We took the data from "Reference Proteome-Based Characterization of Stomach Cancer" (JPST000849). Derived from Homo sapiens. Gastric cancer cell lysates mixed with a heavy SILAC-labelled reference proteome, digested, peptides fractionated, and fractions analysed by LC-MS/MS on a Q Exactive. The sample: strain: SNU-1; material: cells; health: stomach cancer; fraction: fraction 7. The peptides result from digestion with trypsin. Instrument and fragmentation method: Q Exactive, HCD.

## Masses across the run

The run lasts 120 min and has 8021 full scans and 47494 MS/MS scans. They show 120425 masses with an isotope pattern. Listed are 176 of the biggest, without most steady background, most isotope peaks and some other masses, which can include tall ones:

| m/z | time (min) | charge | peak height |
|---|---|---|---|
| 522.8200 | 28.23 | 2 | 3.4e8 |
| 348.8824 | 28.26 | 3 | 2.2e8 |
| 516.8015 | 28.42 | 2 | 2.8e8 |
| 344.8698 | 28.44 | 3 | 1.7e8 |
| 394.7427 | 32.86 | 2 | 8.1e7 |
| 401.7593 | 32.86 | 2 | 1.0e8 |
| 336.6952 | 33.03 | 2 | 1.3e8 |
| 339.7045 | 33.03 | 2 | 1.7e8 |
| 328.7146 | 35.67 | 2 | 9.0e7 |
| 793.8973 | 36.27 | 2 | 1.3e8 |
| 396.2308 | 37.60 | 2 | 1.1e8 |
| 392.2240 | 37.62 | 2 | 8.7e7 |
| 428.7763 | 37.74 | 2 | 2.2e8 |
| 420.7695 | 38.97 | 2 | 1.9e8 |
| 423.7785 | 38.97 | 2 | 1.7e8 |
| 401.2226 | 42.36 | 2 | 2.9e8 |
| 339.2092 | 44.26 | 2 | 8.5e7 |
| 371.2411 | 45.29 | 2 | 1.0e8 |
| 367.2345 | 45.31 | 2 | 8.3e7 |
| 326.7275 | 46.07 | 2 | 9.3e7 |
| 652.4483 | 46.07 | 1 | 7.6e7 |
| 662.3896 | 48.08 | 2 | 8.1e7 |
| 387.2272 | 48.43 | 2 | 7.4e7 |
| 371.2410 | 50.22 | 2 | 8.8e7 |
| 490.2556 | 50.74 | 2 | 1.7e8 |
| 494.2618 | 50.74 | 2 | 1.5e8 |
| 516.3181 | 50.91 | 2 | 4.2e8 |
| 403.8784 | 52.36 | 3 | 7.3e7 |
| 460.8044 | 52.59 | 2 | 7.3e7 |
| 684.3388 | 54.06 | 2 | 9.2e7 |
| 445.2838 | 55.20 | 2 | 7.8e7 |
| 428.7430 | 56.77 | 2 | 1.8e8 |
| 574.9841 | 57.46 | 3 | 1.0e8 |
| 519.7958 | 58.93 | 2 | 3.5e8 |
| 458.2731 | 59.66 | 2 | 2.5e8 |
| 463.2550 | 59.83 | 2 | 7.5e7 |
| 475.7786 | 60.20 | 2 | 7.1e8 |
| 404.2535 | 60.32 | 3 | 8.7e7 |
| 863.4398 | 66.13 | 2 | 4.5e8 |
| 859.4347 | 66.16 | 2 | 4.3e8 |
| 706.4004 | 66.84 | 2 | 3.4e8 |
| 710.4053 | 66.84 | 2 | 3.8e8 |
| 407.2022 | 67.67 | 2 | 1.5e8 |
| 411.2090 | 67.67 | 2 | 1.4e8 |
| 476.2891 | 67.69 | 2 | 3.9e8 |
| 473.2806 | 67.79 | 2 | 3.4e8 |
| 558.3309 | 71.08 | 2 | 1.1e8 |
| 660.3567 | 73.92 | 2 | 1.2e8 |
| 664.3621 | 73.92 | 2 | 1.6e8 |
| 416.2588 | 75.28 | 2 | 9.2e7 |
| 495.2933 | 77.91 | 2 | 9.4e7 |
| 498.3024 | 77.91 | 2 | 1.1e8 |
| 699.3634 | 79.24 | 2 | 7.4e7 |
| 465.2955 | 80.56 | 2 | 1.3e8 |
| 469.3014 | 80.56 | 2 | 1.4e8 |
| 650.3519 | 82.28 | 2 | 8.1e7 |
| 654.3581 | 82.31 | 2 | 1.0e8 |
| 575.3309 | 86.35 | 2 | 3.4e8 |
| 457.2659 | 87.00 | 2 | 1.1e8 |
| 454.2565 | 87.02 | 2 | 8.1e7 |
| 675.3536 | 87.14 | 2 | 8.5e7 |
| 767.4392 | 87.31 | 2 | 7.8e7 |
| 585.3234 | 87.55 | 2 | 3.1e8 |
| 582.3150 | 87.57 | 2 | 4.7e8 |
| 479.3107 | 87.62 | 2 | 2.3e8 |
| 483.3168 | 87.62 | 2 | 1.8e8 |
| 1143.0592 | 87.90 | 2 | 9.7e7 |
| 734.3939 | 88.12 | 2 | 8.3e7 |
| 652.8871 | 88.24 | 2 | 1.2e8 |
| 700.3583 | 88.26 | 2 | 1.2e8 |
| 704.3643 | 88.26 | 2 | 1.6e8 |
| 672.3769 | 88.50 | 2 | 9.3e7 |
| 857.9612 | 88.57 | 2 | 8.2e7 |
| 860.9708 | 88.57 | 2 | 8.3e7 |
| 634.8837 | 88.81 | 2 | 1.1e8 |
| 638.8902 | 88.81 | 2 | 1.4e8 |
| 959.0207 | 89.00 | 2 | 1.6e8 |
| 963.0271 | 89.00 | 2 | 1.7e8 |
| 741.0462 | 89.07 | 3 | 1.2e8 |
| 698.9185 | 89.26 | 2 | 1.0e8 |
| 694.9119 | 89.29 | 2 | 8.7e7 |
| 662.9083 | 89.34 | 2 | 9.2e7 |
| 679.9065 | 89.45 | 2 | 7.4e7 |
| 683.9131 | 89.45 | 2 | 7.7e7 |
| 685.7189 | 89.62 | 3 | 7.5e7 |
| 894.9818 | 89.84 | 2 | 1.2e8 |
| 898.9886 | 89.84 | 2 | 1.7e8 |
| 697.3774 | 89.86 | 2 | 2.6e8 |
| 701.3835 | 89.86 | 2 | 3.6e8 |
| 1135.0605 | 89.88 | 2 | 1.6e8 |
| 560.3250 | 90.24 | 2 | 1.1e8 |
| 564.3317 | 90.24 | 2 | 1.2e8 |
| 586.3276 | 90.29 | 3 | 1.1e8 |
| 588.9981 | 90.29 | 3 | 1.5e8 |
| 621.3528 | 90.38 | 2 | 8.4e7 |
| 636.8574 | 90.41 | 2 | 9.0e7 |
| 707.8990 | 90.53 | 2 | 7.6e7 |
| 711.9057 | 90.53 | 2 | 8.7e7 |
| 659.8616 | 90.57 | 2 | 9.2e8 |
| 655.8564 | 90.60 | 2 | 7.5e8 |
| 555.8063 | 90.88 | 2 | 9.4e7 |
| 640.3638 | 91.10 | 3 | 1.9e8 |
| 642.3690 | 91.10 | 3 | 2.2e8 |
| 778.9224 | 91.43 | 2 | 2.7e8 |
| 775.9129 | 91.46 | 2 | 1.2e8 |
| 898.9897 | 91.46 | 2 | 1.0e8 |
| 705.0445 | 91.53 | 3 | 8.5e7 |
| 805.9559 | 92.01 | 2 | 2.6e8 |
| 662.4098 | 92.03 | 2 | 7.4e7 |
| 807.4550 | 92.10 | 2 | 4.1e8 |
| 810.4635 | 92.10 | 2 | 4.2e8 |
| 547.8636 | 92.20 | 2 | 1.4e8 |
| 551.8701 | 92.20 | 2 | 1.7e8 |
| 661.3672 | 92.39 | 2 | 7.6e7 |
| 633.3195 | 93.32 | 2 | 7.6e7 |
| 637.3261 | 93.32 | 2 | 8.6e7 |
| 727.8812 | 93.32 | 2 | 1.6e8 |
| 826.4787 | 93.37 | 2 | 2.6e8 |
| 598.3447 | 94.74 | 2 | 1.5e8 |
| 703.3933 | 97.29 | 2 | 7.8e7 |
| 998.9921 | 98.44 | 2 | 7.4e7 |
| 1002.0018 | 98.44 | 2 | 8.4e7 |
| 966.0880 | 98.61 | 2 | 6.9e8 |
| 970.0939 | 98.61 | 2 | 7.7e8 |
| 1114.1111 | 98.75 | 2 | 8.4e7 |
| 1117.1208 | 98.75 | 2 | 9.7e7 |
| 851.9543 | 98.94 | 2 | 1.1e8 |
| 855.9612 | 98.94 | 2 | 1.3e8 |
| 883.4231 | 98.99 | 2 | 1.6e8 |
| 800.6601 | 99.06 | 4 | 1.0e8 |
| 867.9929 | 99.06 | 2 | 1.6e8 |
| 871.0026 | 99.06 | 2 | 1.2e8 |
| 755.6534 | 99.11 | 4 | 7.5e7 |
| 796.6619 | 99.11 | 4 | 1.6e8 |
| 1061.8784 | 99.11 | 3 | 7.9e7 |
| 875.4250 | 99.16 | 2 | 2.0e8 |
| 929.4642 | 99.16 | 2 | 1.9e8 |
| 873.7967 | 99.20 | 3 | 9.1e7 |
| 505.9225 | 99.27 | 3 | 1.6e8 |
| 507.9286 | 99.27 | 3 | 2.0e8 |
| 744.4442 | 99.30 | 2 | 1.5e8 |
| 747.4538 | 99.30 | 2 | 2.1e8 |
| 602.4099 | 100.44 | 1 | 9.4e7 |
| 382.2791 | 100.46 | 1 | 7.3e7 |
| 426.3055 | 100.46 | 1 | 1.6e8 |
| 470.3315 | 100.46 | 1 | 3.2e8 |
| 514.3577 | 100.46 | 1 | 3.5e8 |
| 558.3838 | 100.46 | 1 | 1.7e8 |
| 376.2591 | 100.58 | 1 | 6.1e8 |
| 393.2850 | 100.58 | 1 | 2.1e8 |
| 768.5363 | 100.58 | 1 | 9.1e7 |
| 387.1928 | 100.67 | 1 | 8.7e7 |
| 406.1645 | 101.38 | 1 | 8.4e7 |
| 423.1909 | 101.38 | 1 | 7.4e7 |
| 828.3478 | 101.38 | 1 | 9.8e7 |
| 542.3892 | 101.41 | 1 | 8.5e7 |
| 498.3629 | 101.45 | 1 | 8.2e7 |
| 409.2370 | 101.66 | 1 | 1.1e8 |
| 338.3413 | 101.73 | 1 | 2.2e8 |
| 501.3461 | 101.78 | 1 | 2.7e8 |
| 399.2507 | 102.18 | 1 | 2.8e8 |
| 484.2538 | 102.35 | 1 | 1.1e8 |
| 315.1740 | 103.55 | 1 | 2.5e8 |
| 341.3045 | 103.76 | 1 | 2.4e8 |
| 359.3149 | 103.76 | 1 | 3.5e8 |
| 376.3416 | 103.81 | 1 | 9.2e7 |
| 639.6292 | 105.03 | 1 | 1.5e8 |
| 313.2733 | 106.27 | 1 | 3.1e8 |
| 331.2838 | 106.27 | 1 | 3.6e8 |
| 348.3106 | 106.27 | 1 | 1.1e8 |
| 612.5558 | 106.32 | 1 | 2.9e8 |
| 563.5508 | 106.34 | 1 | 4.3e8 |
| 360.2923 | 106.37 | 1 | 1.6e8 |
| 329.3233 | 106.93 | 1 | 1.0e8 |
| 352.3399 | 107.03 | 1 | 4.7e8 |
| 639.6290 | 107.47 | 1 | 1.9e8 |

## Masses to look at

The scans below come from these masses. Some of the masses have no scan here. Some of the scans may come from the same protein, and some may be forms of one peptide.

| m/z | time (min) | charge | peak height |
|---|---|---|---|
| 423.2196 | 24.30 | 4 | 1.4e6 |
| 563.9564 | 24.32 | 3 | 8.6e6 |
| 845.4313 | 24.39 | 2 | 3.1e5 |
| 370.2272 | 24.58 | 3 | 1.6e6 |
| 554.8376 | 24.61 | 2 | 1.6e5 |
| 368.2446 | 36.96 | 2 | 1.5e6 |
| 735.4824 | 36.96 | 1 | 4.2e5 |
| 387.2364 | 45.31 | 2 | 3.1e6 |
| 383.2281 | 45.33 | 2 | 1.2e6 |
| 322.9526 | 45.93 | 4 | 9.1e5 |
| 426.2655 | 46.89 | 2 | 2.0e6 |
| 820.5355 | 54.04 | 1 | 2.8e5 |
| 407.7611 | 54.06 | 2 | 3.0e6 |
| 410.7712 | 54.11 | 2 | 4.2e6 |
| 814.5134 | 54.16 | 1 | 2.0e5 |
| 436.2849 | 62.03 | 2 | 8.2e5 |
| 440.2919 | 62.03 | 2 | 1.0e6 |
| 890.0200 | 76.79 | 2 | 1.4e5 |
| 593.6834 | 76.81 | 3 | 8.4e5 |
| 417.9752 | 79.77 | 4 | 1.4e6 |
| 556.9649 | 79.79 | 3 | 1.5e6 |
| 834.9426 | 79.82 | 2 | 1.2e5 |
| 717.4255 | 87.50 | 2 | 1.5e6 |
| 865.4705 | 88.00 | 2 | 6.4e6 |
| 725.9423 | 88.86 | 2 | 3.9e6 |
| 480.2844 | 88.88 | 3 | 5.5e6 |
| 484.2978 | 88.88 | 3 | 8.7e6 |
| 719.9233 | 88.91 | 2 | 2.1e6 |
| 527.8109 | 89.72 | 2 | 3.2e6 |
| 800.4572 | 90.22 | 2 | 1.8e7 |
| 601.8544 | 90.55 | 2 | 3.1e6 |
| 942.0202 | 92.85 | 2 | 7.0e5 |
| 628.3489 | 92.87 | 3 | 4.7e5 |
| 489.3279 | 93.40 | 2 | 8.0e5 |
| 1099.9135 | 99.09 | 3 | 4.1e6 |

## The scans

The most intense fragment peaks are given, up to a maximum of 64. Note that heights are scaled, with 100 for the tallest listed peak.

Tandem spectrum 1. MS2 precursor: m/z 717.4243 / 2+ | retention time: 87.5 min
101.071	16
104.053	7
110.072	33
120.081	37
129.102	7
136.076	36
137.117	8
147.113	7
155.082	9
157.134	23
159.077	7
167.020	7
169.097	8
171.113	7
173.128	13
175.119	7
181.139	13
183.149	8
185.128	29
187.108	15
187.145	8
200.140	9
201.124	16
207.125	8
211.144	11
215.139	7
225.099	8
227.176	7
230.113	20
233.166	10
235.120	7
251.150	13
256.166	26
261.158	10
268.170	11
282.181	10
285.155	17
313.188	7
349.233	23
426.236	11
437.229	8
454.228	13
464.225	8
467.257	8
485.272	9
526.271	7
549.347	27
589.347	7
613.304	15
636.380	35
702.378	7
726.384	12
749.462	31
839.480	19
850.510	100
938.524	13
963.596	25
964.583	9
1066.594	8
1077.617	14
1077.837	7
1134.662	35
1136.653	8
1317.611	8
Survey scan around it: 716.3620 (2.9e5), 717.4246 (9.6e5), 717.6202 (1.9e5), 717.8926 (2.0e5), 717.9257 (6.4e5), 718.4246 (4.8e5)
Peak identities: y1 +R[Label:13C(6)] 181.139; y2 +S 268.170; y5 +PAI 549.347; y6 +S 636.380; y7 +L 749.462; y8 +T 850.510; y9 +I 963.596; y11 +GN 1134.662; b2 +VS 187.108; b2-H2O 169.097; b3-H2O 282.181; b5-NH3 454.228; int. IGN 285.155
First choice: VSIGNITLSPAISR[Label:13C(6)] [99%]
Source protein: F-BAR domain only protein 2 (FCHO2, Q0JRZ9)

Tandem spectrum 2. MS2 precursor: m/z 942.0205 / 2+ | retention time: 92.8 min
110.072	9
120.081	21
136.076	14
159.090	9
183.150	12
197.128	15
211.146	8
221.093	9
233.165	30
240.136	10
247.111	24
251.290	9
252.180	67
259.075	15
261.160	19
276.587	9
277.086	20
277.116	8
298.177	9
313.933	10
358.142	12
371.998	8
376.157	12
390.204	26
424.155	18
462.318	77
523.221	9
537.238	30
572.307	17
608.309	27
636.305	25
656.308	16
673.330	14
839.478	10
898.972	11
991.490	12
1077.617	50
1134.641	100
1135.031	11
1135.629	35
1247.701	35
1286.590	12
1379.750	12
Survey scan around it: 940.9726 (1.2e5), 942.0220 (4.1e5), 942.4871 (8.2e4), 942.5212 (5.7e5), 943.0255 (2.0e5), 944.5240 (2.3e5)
Peak identities: y2 +PK[Label:13C(6)15N(2)] 252.180; y4 +PL 462.318; y10 1077.617; y11 +G 1134.641; b2 +LF 261.160; b3 +E 390.204; b4 +M[Oxidation] 537.238; b5 +V 636.305; b5-CH4SO 572.307; a2 233.165; a5 608.309; int. PL-CO 183.150; int. VP 197.128; int. PL 211.146; int. PAA 240.136; int. M[Oxidation]V 247.111; int. EM[Oxidation]-H2O 259.075; int. EM[Oxidation] 277.086; int. FE 277.116; int. EM[Oxidation]V-H2O 358.142; int. EM[Oxidation]V 376.157; int. FEM[Oxidation] 424.155; int. FEM[Oxidation]V 523.221; F immonium 120.081; Y immonium 136.076
First choice: LFEM[Oxidation]VLGPAAYNVPLPK[Label:13C(6)15N(2)] [99%]
Source protein: MICOS complex subunit MIC60 (IMMT, Q16891)

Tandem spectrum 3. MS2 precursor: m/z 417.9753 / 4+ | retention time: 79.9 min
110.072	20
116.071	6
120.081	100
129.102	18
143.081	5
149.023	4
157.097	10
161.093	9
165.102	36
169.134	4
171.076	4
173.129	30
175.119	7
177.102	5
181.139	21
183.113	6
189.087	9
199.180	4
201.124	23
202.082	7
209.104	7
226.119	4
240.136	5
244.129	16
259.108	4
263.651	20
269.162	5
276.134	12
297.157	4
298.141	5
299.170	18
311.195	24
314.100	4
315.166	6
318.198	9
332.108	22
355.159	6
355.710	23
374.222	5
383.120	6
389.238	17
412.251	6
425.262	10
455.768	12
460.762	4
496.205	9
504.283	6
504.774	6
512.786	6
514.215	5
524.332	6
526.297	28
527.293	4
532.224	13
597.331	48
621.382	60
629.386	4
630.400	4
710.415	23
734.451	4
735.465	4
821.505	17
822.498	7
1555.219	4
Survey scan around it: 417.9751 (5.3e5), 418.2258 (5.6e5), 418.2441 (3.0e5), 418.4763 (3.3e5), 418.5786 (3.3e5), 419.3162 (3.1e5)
Peak identities: y1 +R[Label:13C(6)] 181.139; y2 +H 318.198; y3 +A 389.238; y4 +H 526.297; y4 2+ 263.651; y5 +A 597.331; y5 2+ 299.170; y6 +I 710.415; y6 2+ 355.710; y7 2+ +L 412.251; y8 2+ +S 455.768; y9 2+ +N 512.786; b2 +LS 201.124; b5 +TDD 532.224; y9-NH3 2+ 504.283; b2-H2O 183.113; b5-H2O 514.215; a2 173.129; int. LNS-H2O 297.157; int. TDD-H2O 314.100; int. LNS 315.166; int. TDD 332.108; H immonium 110.072
First choice: LSTDDLNSLIAHAHR[Label:13C(6)] [99%]
Source protein: MICOS complex subunit MIC60 (IMMT, Q16891)

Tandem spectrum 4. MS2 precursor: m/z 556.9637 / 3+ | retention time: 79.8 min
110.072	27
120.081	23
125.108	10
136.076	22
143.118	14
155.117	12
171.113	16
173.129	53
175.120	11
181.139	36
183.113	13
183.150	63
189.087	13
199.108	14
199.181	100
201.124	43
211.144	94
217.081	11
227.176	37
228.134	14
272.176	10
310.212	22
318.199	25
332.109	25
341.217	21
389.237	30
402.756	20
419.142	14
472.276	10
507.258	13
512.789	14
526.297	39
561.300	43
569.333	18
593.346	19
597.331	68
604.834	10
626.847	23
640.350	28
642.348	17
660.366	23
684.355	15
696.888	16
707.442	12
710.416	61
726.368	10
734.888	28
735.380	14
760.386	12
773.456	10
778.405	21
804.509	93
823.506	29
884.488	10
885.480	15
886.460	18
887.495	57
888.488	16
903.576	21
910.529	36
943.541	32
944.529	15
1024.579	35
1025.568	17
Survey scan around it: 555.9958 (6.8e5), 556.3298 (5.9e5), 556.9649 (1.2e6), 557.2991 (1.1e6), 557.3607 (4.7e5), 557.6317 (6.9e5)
Same neutral mass as scan 3, at another charge and at about the same time. Recurring here: that scan's b2, y1, y2, y3, y4, y5, y6 and y9 2+.
Peak identities: y1 +R[Label:13C(6)] 181.139; y2 +H 318.199; y3 +A 389.237; y4 +H 526.297; y5 +A 597.331; y6 +I 710.416; y7 +L 823.506; y8 +S 910.529; y9 +N 1024.579; y9 2+ 512.789; y10 2+ +L 569.333; y11 2+ +D 626.847; y12 2+ +D 684.355; y13 2+ +T 734.888; y14 2+ +S 778.405; b2 +LS 201.124; y13-NH3 2+ 726.368; b2-H2O 183.113; a2 173.129; int. TDD 332.109; int. STDD 419.142; H immonium 110.072
First choice: LSTDDLNSLIAHAHR[Label:13C(6)] [99%]
Source protein: MICOS complex subunit MIC60 (IMMT, Q16891)

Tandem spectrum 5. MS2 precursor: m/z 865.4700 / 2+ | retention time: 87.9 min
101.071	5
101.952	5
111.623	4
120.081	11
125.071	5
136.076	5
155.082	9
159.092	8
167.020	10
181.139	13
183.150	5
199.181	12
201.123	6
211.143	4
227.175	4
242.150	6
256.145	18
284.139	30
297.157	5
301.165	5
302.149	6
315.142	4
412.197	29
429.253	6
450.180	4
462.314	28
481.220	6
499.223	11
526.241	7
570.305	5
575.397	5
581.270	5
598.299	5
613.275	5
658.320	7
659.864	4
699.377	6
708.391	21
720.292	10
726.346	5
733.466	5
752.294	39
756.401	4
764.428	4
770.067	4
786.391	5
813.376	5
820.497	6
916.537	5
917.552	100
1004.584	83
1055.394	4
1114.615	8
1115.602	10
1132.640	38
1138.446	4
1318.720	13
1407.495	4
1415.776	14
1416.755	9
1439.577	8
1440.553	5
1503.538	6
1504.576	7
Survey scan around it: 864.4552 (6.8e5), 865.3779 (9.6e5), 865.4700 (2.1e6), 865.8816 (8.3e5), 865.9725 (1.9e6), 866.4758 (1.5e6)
Peak identities: y1 +R[Label:13C(6)] 181.139; y4 +PAL 462.314; y5 +L 575.397; y7 +GT 733.466; y8 +S 820.497; y9 +P 917.552; y10 +S 1004.584; y11 +Q 1132.640; y12 +W 1318.720; y12 2+ 659.864; y13 +P 1415.776; y13 2+ 708.391; b2 +IS 201.123; b5 +NPW 598.299; y14-H2O 2+ 756.401; b3-H2O 297.157; b5-NH3 581.270; a5 570.305; int. LP-CO 183.150; int. LP 211.143; int. PW-CO 256.145; int. PW 284.139; int. PWQ 412.197; int. NPWQ 526.241; Q immonium 101.071; W immonium 159.092
First choice: ISNPWQSPSGTLPALR[Label:13C(6)] [99%]
Source protein: Metaxin-1 (MTX1, Q13505)

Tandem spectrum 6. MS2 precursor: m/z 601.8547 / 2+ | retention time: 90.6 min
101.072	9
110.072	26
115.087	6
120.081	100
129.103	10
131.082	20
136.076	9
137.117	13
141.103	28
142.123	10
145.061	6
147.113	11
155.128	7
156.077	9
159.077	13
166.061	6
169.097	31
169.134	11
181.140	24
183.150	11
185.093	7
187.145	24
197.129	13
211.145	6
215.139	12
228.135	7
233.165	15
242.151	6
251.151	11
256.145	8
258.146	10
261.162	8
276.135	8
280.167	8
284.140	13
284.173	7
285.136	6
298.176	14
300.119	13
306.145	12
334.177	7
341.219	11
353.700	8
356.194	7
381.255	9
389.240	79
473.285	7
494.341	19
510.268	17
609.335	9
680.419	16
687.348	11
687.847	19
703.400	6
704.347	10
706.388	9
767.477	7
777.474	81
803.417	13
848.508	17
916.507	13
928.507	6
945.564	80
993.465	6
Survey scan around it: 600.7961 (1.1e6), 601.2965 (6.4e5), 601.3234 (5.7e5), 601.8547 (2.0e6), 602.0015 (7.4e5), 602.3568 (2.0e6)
Peak identities: y1 +R[Label:13C(6)] 181.140; y3 +SL 381.255; y4 +I 494.341; y5 +W 680.419; y6 +P 777.474; y6 2+ 389.240; y7 +A 848.508; y8 +P 945.564; y8 2+ 473.285; b2 +SG 145.061; b3 +L 258.146
First choice: SGLPAPWISLR[Label:13C(6)] [99%]
Source protein: IgG receptor FcRn large subunit p51 (FCGRT, P55899)

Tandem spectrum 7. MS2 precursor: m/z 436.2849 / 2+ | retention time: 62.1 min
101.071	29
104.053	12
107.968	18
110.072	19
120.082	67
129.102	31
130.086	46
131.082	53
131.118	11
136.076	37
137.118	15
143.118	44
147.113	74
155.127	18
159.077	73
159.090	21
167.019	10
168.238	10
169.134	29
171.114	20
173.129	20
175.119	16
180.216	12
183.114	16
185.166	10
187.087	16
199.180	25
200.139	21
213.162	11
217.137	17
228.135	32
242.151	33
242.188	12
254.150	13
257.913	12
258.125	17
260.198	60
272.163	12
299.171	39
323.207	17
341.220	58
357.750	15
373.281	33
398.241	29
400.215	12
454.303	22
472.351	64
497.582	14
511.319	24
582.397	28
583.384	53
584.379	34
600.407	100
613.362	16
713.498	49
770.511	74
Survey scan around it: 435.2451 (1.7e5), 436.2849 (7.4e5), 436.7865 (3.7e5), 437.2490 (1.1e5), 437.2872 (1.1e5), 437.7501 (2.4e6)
Peak identities: y1 +K 147.113; y2 +L 260.198; y3 +L 373.281; y4 +V 472.351; y5 +Q 600.407; y6 +I 713.498; y7 +G 770.511; b2 +TG 159.077; b3 +I 272.163; b4 +Q 400.215; y1-H2O 129.102; y1-NH3 130.086; y2-H2O 242.188; y5-NH3 583.384; b3-H2O 254.150; a2 131.082; int. GI-CO 143.118; int. GI 171.114; int. QV-CO 200.139; int. QV 228.135; int. IQ 242.151; int. GIQ 299.171; int. IQV 341.220; int. GIQV 398.241; int. IQVL 454.303; Q immonium 101.071
First choice: TGIQVLLK [99%]
Source protein: Clustered mitochondria protein homolog (CLUH, O75153)

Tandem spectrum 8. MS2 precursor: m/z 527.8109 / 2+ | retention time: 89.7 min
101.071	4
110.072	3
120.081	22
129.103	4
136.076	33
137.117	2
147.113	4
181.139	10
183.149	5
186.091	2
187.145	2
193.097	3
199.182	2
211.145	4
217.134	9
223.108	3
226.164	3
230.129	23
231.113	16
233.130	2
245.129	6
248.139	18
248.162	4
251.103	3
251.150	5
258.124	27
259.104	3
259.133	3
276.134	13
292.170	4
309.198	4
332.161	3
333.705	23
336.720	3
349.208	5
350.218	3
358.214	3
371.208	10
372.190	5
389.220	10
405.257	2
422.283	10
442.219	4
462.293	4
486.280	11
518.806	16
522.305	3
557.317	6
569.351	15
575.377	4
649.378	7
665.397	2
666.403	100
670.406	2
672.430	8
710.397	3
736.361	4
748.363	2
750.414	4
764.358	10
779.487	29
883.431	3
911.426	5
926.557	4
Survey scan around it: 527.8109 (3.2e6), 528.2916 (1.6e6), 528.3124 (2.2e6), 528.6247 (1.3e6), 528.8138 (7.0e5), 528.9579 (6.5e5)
Peak identities: y1 +R[Label:13C(6)] 181.139; y2 +Q 309.198; y3 +L 422.283; y4 +F 569.351; y5 +P 666.403; y5 2+ 333.705; y6 +L 779.487; y7 +F 926.557; b2 +QF 276.134; b3 +L 389.220; y2-NH3 292.170; y3-NH3 405.257; y5-NH3 649.378; b2-H2O 258.124; b3-H2O 371.208; b3-NH3 372.190; a1 101.071; a2 248.139; prec-H2O 2+ 518.806; int. LP-CO 183.149; int. LP 211.145; int. PF-CO 217.134; int. PF 245.129; int. FLP 358.214; F immonium 120.081
First choice: QFLPFLQR[Label:13C(6)] [99%]
Source protein: Staphylococcal nuclease domain-containing protein 1 (SND1, Q7KZF4)

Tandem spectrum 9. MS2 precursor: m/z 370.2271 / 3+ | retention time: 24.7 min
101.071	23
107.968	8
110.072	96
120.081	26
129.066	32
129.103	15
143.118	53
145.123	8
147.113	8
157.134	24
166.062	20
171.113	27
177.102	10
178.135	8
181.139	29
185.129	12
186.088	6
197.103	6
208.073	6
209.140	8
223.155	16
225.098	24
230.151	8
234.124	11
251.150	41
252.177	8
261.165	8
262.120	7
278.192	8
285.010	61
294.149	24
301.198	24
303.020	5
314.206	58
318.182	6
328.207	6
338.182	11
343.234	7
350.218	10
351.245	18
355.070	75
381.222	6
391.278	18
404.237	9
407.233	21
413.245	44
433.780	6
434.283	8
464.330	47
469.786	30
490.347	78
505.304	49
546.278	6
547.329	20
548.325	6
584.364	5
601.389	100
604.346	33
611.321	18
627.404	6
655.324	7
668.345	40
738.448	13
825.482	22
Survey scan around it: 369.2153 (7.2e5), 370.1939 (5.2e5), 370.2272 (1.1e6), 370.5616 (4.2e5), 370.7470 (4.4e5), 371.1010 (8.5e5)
Peak identities: y1 +R[Label:13C(6)] 181.139; y2 +A 252.177; y3 +V 351.245; y4 +L 464.330; y5 +H 601.389; y5 2+ 301.198; y6 +H 738.448; y7 +S 825.482; y7 2+ 413.245; y8 2+ +L 469.786; y9 2+ +A 505.304; b2 +VA 171.113; y5-NH3 584.364; y7-H2O 2+ 404.237; a2 143.118; int. LSH 338.182; int. HLV 350.218; H immonium 110.072
First choice: VALSHHLVAR[Label:13C(6)] [99%]
Source protein: Clustered mitochondria protein homolog (CLUH, O75153)

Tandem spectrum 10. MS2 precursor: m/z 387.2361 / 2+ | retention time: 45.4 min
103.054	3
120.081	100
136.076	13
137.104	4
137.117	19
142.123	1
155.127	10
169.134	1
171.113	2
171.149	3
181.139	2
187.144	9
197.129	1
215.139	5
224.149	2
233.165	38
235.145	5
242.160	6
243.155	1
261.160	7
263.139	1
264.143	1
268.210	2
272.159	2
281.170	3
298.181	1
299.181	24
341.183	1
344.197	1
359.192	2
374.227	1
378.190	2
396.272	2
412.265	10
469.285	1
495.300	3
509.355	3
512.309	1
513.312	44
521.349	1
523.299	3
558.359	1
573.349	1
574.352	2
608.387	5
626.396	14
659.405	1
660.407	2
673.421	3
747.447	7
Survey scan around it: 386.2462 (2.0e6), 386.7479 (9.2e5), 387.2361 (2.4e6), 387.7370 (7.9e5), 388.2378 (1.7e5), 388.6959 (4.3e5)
Peak identities: y1 +K[Label:13C(6)15N(2)] 155.127; y2 +S 242.160; y3 +G 299.181; y4 +L 412.265; y5 +T 513.312; y6 +L 626.396; b2 +FL 261.160; y1-H2O 137.117; y2-H2O 224.149; y3-H2O 281.170; y5-H2O 495.300; y6-H2O 608.387; b3-H2O 344.197; a2 233.165; int. LG 171.113; int. LT-CO 187.144; int. LT-H2O 197.129; int. LT 215.139; int. TLG 272.159; int. TLGS 359.192; F immonium 120.081
First choice: FLTLGSK[Label:13C(6)15N(2)] [99%]
Source protein: Band 4.1-like protein 2 (EPB41L2, O43491) (or a close relative)

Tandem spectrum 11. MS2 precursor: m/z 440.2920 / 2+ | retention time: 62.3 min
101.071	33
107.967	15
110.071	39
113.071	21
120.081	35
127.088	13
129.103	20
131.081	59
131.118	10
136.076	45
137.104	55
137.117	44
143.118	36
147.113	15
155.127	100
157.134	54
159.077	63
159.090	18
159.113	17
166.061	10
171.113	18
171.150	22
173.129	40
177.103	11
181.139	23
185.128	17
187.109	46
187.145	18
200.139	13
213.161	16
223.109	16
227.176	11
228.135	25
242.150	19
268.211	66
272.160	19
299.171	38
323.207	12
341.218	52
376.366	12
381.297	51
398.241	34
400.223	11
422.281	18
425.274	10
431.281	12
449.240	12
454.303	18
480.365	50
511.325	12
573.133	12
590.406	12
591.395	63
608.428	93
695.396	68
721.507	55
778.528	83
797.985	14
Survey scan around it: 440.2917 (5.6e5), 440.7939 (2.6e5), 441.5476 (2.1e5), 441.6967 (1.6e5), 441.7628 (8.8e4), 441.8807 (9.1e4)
Compared with scan 7, this peptide measures about 8.01 Da heavier. Shared peaks include that scan's b2, b3 and b4. Shifted by that mass: scan 7's y1 to 155.127, y2 to 268.211, y3 to 381.297, y4 to 480.365, y5 to 608.428.
Peak identities: y1 +K[Label:13C(6)15N(2)] 155.127; y2 +L 268.211; y3 +L 381.297; y4 +V 480.365; y5 +Q 608.428; y6 +I 721.507; y7 +G 778.528; b2 +TG 159.077; b3 +I 272.160; b4 +Q 400.223; y1-H2O 137.117; y5-NH3 591.395; a2 131.081; int. GIQ 299.171; int. IQV 341.218; int. GIQV 398.241; int. IQVL 454.303; Q immonium 101.071
First choice: TGIQVLLK[Label:13C(6)15N(2)] [99%]
Source protein: Clustered mitochondria protein homolog (CLUH, O75153)

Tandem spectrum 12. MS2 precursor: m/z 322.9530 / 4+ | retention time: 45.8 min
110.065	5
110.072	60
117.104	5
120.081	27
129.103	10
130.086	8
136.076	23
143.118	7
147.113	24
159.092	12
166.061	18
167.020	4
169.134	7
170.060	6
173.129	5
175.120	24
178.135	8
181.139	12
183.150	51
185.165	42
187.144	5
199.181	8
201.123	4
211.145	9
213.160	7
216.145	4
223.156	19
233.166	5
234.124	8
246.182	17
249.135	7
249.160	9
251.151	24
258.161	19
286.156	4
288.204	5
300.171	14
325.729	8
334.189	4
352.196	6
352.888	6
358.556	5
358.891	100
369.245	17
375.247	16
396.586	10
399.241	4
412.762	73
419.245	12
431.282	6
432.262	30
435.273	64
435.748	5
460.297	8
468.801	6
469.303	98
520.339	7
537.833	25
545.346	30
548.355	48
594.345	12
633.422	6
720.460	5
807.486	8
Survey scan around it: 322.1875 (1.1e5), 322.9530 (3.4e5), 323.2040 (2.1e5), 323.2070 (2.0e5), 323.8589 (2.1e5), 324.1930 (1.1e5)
Peak identities: y1 +R[Label:13C(6)] 181.139; y3 +PP 375.247; y5 2+ +IR[Label:13C(6)] 325.729; y6 2+ +S 369.245; y7 2+ +S 412.762; y8 2+ +L 469.303; y9 2+ +H 537.833; y9 3+ 358.891; y10 3+ +I 396.586; b3 +TIH 352.196; y4-NH3 520.339; y5-NH3 633.422; y6-NH3 720.460; y7-NH3 807.486; y8-H2O 2+ 460.297; b3-H2O 334.189; a2 187.144; int. LS-CO 173.129; int. LS 201.123; int. IH-CO 223.156; int. IH 251.151; H immonium 110.072
First choice: TIHLSSIR[Label:13C(6)]PPR[Label:13C(6)] [99%]
Source protein: Staphylococcal nuclease domain-containing protein 1 (SND1, Q7KZF4)

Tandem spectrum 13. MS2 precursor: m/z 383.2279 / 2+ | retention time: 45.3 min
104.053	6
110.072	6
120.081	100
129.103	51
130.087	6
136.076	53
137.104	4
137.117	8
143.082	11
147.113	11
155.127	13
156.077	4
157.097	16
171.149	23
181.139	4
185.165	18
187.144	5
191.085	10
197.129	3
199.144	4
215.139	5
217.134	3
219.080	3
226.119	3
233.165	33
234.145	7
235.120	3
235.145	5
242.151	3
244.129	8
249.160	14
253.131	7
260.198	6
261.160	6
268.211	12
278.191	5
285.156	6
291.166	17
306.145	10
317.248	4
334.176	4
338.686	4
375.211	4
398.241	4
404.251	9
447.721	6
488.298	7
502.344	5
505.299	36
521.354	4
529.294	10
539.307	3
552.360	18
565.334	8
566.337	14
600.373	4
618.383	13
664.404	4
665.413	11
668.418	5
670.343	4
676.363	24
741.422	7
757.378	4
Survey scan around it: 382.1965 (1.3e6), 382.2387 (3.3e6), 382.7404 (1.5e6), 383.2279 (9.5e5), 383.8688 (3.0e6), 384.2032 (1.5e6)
Against scan 10, this peptide measures about 8.02 Da lighter. The peaks in common include that scan's b2. Shifted by that mass: that scan's y1 to 147.113, y2 to 234.145, y3 to 291.166, y4 to 404.251, y5 to 505.299.
Peak identities: y1 +K 147.113; y2 +S 234.145; y3 +G 291.166; y4 +L 404.251; y5 +T 505.299; y6 +L 618.383; b2 +FL 261.160; y1-H2O 129.103; y1-NH3 130.087; y6-H2O 600.373; a2 233.165; F immonium 120.081
First choice: FLTLGSK [99%]
Source protein: Band 4.1-like protein 2 (EPB41L2, O43491) (or a close relative)

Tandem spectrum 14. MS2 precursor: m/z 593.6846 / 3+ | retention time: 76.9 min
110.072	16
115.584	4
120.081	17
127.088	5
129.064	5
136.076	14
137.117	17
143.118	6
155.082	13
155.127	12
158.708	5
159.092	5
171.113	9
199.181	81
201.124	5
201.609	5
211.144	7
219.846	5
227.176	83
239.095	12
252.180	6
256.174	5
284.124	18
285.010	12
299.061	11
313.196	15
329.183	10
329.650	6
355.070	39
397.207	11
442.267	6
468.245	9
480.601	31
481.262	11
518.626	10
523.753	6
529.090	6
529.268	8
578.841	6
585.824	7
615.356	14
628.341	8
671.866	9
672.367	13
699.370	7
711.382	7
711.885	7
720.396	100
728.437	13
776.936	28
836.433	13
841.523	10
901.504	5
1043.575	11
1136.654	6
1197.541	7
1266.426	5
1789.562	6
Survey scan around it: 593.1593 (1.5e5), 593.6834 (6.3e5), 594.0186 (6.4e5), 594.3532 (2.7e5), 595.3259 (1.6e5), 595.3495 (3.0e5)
Peak identities: y1 +K[Label:13C(6)15N(2)] 155.127; y2 +T 256.174; y3 +G 313.196; y5 +SE 529.268; y6 +V 628.341; y7 +A 699.370; y8 +H 836.433; y10 +AK[Label:13C(6)15N(2)] 1043.575; y11 2+ +L 578.841; y13 2+ +GE 671.866; y14 2+ +P 720.396; y14 3+ 480.601; y15 2+ +L 776.936; b2 +LL 227.176; y1-H2O 137.117; y14-H2O 2+ 711.382; y14-NH3 2+ 711.885; a2 199.181; int. PG-CO 127.088; int. AV-CO 143.118; int. PG 155.082; int. AV 171.113; int. LP 211.144; int. PGE 284.124; int. LPGE 397.207; int. PGELA 468.245; H immonium 110.072; y13 2+ M+1 672.367
First choice: LLLPGELAK[Label:13C(6)15N(2)]HAVSEGTK[Label:13C(6)15N(2)] [99%]
Source protein: Histone H2B type 1-D (H2BC5, P58876) (or a close relative)

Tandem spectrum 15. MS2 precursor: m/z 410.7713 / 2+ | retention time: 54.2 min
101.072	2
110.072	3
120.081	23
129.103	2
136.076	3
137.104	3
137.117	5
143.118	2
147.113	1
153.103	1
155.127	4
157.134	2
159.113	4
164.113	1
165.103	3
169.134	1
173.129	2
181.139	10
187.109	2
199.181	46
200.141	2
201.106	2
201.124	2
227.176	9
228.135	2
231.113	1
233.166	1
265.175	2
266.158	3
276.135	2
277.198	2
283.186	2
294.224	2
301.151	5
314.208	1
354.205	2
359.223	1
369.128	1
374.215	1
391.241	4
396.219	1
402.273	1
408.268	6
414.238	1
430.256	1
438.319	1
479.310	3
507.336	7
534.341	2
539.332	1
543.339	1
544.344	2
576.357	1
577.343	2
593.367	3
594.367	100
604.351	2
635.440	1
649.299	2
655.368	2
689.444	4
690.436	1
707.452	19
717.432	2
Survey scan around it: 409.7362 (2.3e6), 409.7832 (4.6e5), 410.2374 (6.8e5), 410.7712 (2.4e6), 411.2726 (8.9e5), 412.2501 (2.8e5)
Peak identities: y1 +R[Label:13C(6)] 181.139; y2 +I 294.224; y3 +N 408.268; y4 +V 507.336; y5 +S 594.367; y6 +L 707.452; b2 +LL 227.176; b3 +S 314.208; y1-NH3 164.113; y2-NH3 277.198; y3-NH3 391.241; y5-H2O 576.357; y5-NH3 577.343; y6-H2O 689.444; a2 199.181; int. SV-CO 159.113; int. LS-CO 173.129; int. SV 187.109; int. NI-CO 200.141; int. LS 201.124; int. NI 228.135; int. SVN 301.151; int. LSVN 414.238
First choice: LLSVNIR[Label:13C(6)] [99%]
Source protein: Bifunctional glutamate/proline--tRNA ligase (EPRS1, P07814)

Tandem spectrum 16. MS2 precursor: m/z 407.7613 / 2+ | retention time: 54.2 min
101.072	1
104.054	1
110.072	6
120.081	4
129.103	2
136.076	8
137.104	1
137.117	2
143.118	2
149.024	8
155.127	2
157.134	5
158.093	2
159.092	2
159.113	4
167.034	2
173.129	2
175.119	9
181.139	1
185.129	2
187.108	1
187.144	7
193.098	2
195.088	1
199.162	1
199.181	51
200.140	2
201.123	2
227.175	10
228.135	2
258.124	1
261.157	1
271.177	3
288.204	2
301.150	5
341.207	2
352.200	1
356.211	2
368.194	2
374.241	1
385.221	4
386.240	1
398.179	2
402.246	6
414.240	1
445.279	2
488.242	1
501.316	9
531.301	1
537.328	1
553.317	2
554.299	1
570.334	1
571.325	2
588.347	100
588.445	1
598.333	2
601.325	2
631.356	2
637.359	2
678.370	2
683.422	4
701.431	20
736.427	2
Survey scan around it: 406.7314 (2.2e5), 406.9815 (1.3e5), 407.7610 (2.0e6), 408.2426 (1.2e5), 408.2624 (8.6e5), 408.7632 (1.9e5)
Compared with scan 15, the neutral mass is about 6.02 Da lighter. Shared peaks include that scan's b2. Shifted by that mass: scan 15's y1 to 175.119, y2 to 288.204, y3 to 402.246, y4 to 501.316, y5 to 588.347.
Peak identities: y1 +R 175.119; y2 +I 288.204; y3 +N 402.246; y4 +V 501.316; y5 +S 588.347; y6 +L 701.431; b2 +LL 227.175; y1-NH3 158.093; y2-NH3 271.177; y3-NH3 385.221; y5-H2O 570.334; y5-NH3 571.325; y6-H2O 683.422; a2 199.181; int. SV-CO 159.113; int. LS-CO 173.129; int. SV 187.108; int. NI-CO 200.140; int. LS 201.123; int. NI 228.135; int. SVN 301.150
First choice: LLSVNIR [99%]
Source protein: Bifunctional glutamate/proline--tRNA ligase (EPRS1, P07814)

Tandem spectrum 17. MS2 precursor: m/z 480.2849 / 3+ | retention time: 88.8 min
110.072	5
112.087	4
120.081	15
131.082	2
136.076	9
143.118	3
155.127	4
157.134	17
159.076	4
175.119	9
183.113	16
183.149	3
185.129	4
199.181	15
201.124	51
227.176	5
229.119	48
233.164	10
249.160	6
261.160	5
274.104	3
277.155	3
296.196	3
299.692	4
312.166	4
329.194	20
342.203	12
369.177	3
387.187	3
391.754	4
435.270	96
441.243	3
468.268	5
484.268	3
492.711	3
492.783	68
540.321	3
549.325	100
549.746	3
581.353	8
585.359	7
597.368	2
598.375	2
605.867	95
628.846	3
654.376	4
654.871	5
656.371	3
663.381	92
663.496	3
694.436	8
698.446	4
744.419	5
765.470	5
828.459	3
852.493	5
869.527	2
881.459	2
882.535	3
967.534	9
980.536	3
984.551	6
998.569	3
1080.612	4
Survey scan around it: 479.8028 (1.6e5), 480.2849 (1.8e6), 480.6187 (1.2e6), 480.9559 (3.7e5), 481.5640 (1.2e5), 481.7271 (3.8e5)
Peak identities: y1 +R 175.119; y3 +PG 329.194; y5 +LR 598.375; y5 2+ 299.692; y7 2+ +AL 391.754; y8 +S 869.527; y8 2+ 435.270; y9 +D 984.551; y9 2+ 492.783; y10 2+ +L 549.325; y11 2+ +I 605.867; y12 2+ +D 663.381; b2 +ID 229.119; b3 +I 342.203; y3-NH3 312.166; y4-NH3 468.268; y5-NH3 581.353; y6-NH3 694.436; y7-NH3 765.470; y9-NH3 967.534; y9-NH3 2+ 484.268; y10-NH3 1080.612; y10-H2O 2+ 540.321; y12-H2O 2+ 654.376; y12-NH3 2+ 654.871; a2 201.124; int. SA-CO 131.082; int. AL-CO 157.134; int. SA 159.076; int. AL 185.129; int. IL-CO 199.181; int. IL 227.176; int. DSA 274.104; int. LDSA 387.187; R-NH3 immonium 112.087
First choice: IDILDSALLRPGR [99%]
Source protein: 26S proteasome regulatory subunit 8 (PSMC5, P62195)

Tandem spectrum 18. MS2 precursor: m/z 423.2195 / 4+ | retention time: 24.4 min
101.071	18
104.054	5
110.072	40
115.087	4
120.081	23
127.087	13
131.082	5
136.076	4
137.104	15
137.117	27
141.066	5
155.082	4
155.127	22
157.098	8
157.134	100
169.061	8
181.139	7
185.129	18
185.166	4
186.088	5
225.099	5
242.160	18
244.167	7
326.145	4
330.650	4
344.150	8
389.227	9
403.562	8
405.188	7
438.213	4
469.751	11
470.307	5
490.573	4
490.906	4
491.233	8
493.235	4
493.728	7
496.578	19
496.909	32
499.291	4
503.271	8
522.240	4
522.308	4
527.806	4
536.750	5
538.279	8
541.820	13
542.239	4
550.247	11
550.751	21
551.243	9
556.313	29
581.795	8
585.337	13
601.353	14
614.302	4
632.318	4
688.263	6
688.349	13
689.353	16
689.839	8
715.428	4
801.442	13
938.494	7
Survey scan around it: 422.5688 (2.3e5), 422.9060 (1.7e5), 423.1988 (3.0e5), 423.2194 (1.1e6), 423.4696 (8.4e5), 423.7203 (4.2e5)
Peak identities: y1 +K[Label:13C(6)15N(2)] 155.127; y2 +S 242.160; y3 +F 389.227; y4 +N 503.271; y6 +GQ 688.349; y7 +L 801.442; y8 +H 938.494; y8 2+ 469.751; y9 2+ +H 538.279; y10 2+ +S 581.795; y11 2+ +T 632.318; b2 +AI 185.129; y1-H2O 137.117; y5-NH3 614.302; a2 157.134; int. QG 186.088; int. SH 225.099; int. TSH 326.145; Q immonium 101.071; H immonium 110.072; F immonium 120.081
First choice: AIQGGTSHHLGQNFSK[Label:13C(6)15N(2)] [99%]
Source protein: Bifunctional glutamate/proline--tRNA ligase (EPRS1, P07814)

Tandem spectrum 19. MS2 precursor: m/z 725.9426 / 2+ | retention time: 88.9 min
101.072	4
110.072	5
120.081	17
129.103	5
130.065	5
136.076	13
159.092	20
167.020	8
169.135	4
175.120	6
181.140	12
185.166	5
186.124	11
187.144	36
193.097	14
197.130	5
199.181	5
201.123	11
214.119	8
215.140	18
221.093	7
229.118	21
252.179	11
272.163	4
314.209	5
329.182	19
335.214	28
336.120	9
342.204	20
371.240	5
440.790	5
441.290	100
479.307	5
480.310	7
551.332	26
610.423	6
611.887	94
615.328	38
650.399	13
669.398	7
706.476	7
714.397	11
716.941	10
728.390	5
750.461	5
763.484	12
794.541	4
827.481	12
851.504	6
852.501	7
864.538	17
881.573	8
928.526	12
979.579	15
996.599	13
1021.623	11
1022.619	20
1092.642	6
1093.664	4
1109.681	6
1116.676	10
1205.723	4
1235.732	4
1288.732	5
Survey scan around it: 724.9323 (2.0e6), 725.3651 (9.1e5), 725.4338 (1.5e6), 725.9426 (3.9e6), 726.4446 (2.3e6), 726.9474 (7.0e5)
Against scan 17, the neutral mass is about 12.04 Da heavier. Recurring here: that scan's b2 and b3. Shifted by that mass, divided by the ion's charge: scan 17's y5 to 610.423, y8 to 881.573, y8 2+ to 441.290, y9 to 996.599, y11 2+ to 611.887.
Peak identities: y1 +R[Label:13C(6)] 181.140; y3 +PG 335.214; y5 +LR[Label:13C(6)] 610.423; y7 +AL 794.541; y8 +S 881.573; y8 2+ 441.290; y9 +D 996.599; y10 +L 1109.681; y11 2+ +I 611.887; y12 2+ +D 669.398; b2 +ID 229.118; b3 +I 342.204; b7 728.390; b10 +LLR[Label:13C(6)] 1116.676; y4-NH3 480.310; y6-NH3 706.476; y8-NH3 864.538; y9-NH3 979.579; a2 201.123; a3 314.209; prec-H2O 2+ 716.941; int. SAL 272.163
First choice: IDILDSALLR[Label:13C(6)]PGR[Label:13C(6)] [99%]
Source protein: 26S proteasome regulatory subunit 8 (PSMC5, P62195)

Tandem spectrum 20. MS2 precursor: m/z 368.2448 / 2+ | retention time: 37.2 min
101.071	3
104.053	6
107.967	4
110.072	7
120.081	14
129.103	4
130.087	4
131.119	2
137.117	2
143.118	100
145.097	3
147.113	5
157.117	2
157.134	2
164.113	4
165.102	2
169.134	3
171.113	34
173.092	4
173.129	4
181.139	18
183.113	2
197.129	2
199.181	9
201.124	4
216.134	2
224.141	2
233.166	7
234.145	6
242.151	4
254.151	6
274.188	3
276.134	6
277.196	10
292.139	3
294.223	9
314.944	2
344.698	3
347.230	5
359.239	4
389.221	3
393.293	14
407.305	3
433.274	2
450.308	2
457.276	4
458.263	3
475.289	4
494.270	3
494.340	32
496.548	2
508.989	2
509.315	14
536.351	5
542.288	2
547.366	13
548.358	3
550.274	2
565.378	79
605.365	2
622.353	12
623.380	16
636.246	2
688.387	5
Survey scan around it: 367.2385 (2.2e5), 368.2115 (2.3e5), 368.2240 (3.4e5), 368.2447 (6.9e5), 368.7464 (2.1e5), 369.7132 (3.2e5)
Peak identities: y1 +R[Label:13C(6)] 181.139; y2 +I 294.223; y3 +V 393.293; y4 +T 494.340; y5 +A 565.378; b2 +GL 171.113; b3 +A 242.151; y1-NH3 164.113; y2-NH3 277.196; y5-H2O 547.366; y5-H2O 2+ 274.188; b3-H2O 224.141; a2 143.118; prec-H2O 2+ 359.239; int. AT-CO 145.097; int. AT 173.092; int. TV-CO 173.129; int. TV-H2O 183.113; int. TV 201.124
First choice: GLATVIR[Label:13C(6)] [99%]
Source protein: Staphylococcal nuclease domain-containing protein 1 (SND1, Q7KZF4)

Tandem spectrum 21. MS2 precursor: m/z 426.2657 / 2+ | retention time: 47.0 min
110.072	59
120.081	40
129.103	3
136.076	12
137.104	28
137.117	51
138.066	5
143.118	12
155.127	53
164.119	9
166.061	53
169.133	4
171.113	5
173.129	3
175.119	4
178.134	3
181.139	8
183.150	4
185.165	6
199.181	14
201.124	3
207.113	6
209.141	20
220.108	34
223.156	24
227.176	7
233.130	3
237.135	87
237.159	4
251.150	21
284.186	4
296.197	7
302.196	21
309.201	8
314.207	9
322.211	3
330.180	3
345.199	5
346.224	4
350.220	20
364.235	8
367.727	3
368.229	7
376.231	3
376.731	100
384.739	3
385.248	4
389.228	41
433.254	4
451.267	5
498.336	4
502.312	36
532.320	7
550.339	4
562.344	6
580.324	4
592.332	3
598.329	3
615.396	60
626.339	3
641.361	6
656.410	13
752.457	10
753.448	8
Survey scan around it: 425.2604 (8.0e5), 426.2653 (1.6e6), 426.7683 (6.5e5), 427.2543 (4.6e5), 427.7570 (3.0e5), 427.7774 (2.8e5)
Peak identities: y1 +K[Label:13C(6)15N(2)] 155.127; y2 +F 302.196; y3 +S 389.228; y4 +I 502.312; y5 +I 615.396; y6 +H 752.457; y6 2+ 376.731; b2 +VH 237.135; b3 +I 350.220; b5 +IS 550.339; y1-H2O 137.117; y2-H2O 284.186; y6-H2O 2+ 367.727; b5-H2O 532.320; a2 209.141; int. IS-CO 173.129; int. II-CO 199.181; int. IS 201.124; int. HI-CO 223.156; int. II 227.176; int. HI 251.150; int. IIS-H2O 296.197; int. IIS 314.207; int. HII 364.235; int. HIIS 451.267; H immonium 110.072; F immonium 120.081
First choice: VHIISFK[Label:13C(6)15N(2)] [99%]
Source protein: Glycine amidinotransferase, mitochondrial (GATM, P50440)

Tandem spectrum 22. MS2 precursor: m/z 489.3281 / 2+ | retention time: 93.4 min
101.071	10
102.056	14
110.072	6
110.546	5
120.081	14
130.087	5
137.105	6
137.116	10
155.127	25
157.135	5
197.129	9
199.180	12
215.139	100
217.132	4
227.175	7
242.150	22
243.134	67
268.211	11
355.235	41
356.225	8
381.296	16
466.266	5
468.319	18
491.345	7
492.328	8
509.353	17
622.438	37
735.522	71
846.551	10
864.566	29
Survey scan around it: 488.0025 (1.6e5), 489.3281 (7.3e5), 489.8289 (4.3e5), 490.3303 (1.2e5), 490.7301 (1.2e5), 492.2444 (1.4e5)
Peak identities: y1 +K[Label:13C(6)15N(2)] 155.127; y2 +I 268.211; y3 +I 381.296; y4 +Q 509.353; y5 +L 622.438; y6 +I 735.522; y7 +E 864.566; b2 +LE 243.134; y1-H2O 137.116; y4-H2O 491.345; y4-NH3 492.328; y7-H2O 846.551; a2 215.139; int. IL-CO 199.180; int. IL 227.175; int. LQ 242.150; int. ILQ 355.235; int. ILQI 468.319; Q immonium 101.071; E immonium 102.056
First choice: LEILQIIK[Label:13C(6)15N(2)] [85%] / LEILQLLK[Label:13C(6)15N(2)] [10%]
I/L variants: identical fragment masses.
Source protein: Signal recognition particle subunit SRP68 (SRP68, Q9UHB9) (or a close relative)

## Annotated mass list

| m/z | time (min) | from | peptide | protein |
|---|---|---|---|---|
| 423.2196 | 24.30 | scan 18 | AIQGGTSHHLGQNFSK[Label:13C(6)15N(2)] | EPRS1 |
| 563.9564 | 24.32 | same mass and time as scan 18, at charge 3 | AIQGGTSHHLGQNFSK[Label:13C(6)15N(2)] | EPRS1 |
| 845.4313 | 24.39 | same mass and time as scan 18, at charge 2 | AIQGGTSHHLGQNFSK[Label:13C(6)15N(2)] | EPRS1 |
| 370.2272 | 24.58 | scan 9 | VALSHHLVAR[Label:13C(6)] | CLUH |
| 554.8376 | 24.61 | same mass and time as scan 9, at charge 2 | VALSHHLVAR[Label:13C(6)] | CLUH |
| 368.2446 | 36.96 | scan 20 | GLATVIR[Label:13C(6)] | SND1 |
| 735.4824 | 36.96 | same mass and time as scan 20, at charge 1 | GLATVIR[Label:13C(6)] | SND1 |
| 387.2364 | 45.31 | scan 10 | FLTLGSK[Label:13C(6)15N(2)] | EPB41L2 (or a close relative) |
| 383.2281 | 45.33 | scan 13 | FLTLGSK | EPB41L2 (or a close relative) |
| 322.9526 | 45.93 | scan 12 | TIHLSSIR[Label:13C(6)]PPR[Label:13C(6)] | SND1 |
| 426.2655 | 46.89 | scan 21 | VHIISFK[Label:13C(6)15N(2)] | GATM |
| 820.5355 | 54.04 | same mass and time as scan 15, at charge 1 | LLSVNIR[Label:13C(6)] | EPRS1 |
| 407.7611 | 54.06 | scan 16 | LLSVNIR | EPRS1 |
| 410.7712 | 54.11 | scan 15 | LLSVNIR[Label:13C(6)] | EPRS1 |
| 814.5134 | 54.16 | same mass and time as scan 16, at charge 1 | LLSVNIR | EPRS1 |
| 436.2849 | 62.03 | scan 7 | TGIQVLLK | CLUH |
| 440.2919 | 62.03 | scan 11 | TGIQVLLK[Label:13C(6)15N(2)] | CLUH |
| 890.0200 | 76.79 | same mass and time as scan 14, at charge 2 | LLLPGELAK[Label:13C(6)15N(2)]HAVSEGTK[Label:13C(6)15N(2)] | H2BC5 (or a close relative) |
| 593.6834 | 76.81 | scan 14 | LLLPGELAK[Label:13C(6)15N(2)]HAVSEGTK[Label:13C(6)15N(2)] | H2BC5 (or a close relative) |
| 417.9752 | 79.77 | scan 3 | LSTDDLNSLIAHAHR[Label:13C(6)] | IMMT |
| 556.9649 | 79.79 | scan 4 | LSTDDLNSLIAHAHR[Label:13C(6)] | IMMT |
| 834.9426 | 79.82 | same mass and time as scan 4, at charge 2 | LSTDDLNSLIAHAHR[Label:13C(6)] | IMMT |
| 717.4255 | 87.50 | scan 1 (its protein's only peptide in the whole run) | VSIGNITLSPAISR[Label:13C(6)] | FCHO2 (rests on one peptide) |
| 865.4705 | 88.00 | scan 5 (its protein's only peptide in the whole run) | ISNPWQSPSGTLPALR[Label:13C(6)] | MTX1 (rests on one peptide) |
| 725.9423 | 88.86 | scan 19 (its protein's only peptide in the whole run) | IDILDSALLR[Label:13C(6)]PGR[Label:13C(6)] | PSMC5 (rests on one peptide) |
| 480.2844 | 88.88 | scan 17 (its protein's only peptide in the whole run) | IDILDSALLRPGR | PSMC5 (rests on one peptide) |
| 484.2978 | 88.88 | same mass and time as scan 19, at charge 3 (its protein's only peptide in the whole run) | IDILDSALLR[Label:13C(6)]PGR[Label:13C(6)] | PSMC5 (rests on one peptide) |
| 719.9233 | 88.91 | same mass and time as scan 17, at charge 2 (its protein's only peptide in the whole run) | IDILDSALLRPGR | PSMC5 (rests on one peptide) |
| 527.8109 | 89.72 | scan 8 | QFLPFLQR[Label:13C(6)] | SND1 |
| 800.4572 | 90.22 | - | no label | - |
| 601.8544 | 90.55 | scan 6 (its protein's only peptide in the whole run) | SGLPAPWISLR[Label:13C(6)] | FCGRT (rests on one peptide) |
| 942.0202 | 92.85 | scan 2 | LFEM[Oxidation]VLGPAAYNVPLPK[Label:13C(6)15N(2)] | IMMT |
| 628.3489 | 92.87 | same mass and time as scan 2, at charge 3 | LFEM[Oxidation]VLGPAAYNVPLPK[Label:13C(6)15N(2)] | IMMT |
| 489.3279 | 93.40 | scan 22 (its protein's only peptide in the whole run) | LEILQIIK[Label:13C(6)15N(2)] | SRP68 (or a close relative) (rests on one peptide) |
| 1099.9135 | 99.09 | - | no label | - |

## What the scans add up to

- Scans 2, 3 and 4: 2 peptides of MICOS complex subunit MIC60 (IMMT, Q16891). These scans cover residues 85-101 and 396-410 of its 758 residues.
- Scans 7, 9 and 11: 2 peptides of Clustered mitochondria protein homolog (CLUH, O75153). These scans cover residues 937-944 and 1145-1154 of its 1309 residues.
- Scans 8, 12 and 20: 3 peptides of Staphylococcal nuclease domain-containing protein 1 (SND1, Q7KZF4). These scans cover residues 367-377, 458-464 and 516-523 of its 910 residues.
- Scans 15, 16 and 18: 2 peptides of Bifunctional glutamate/proline--tRNA ligase (EPRS1, P07814). These scans cover residues 1235-1250 and 1334-1340 of its 1512 residues.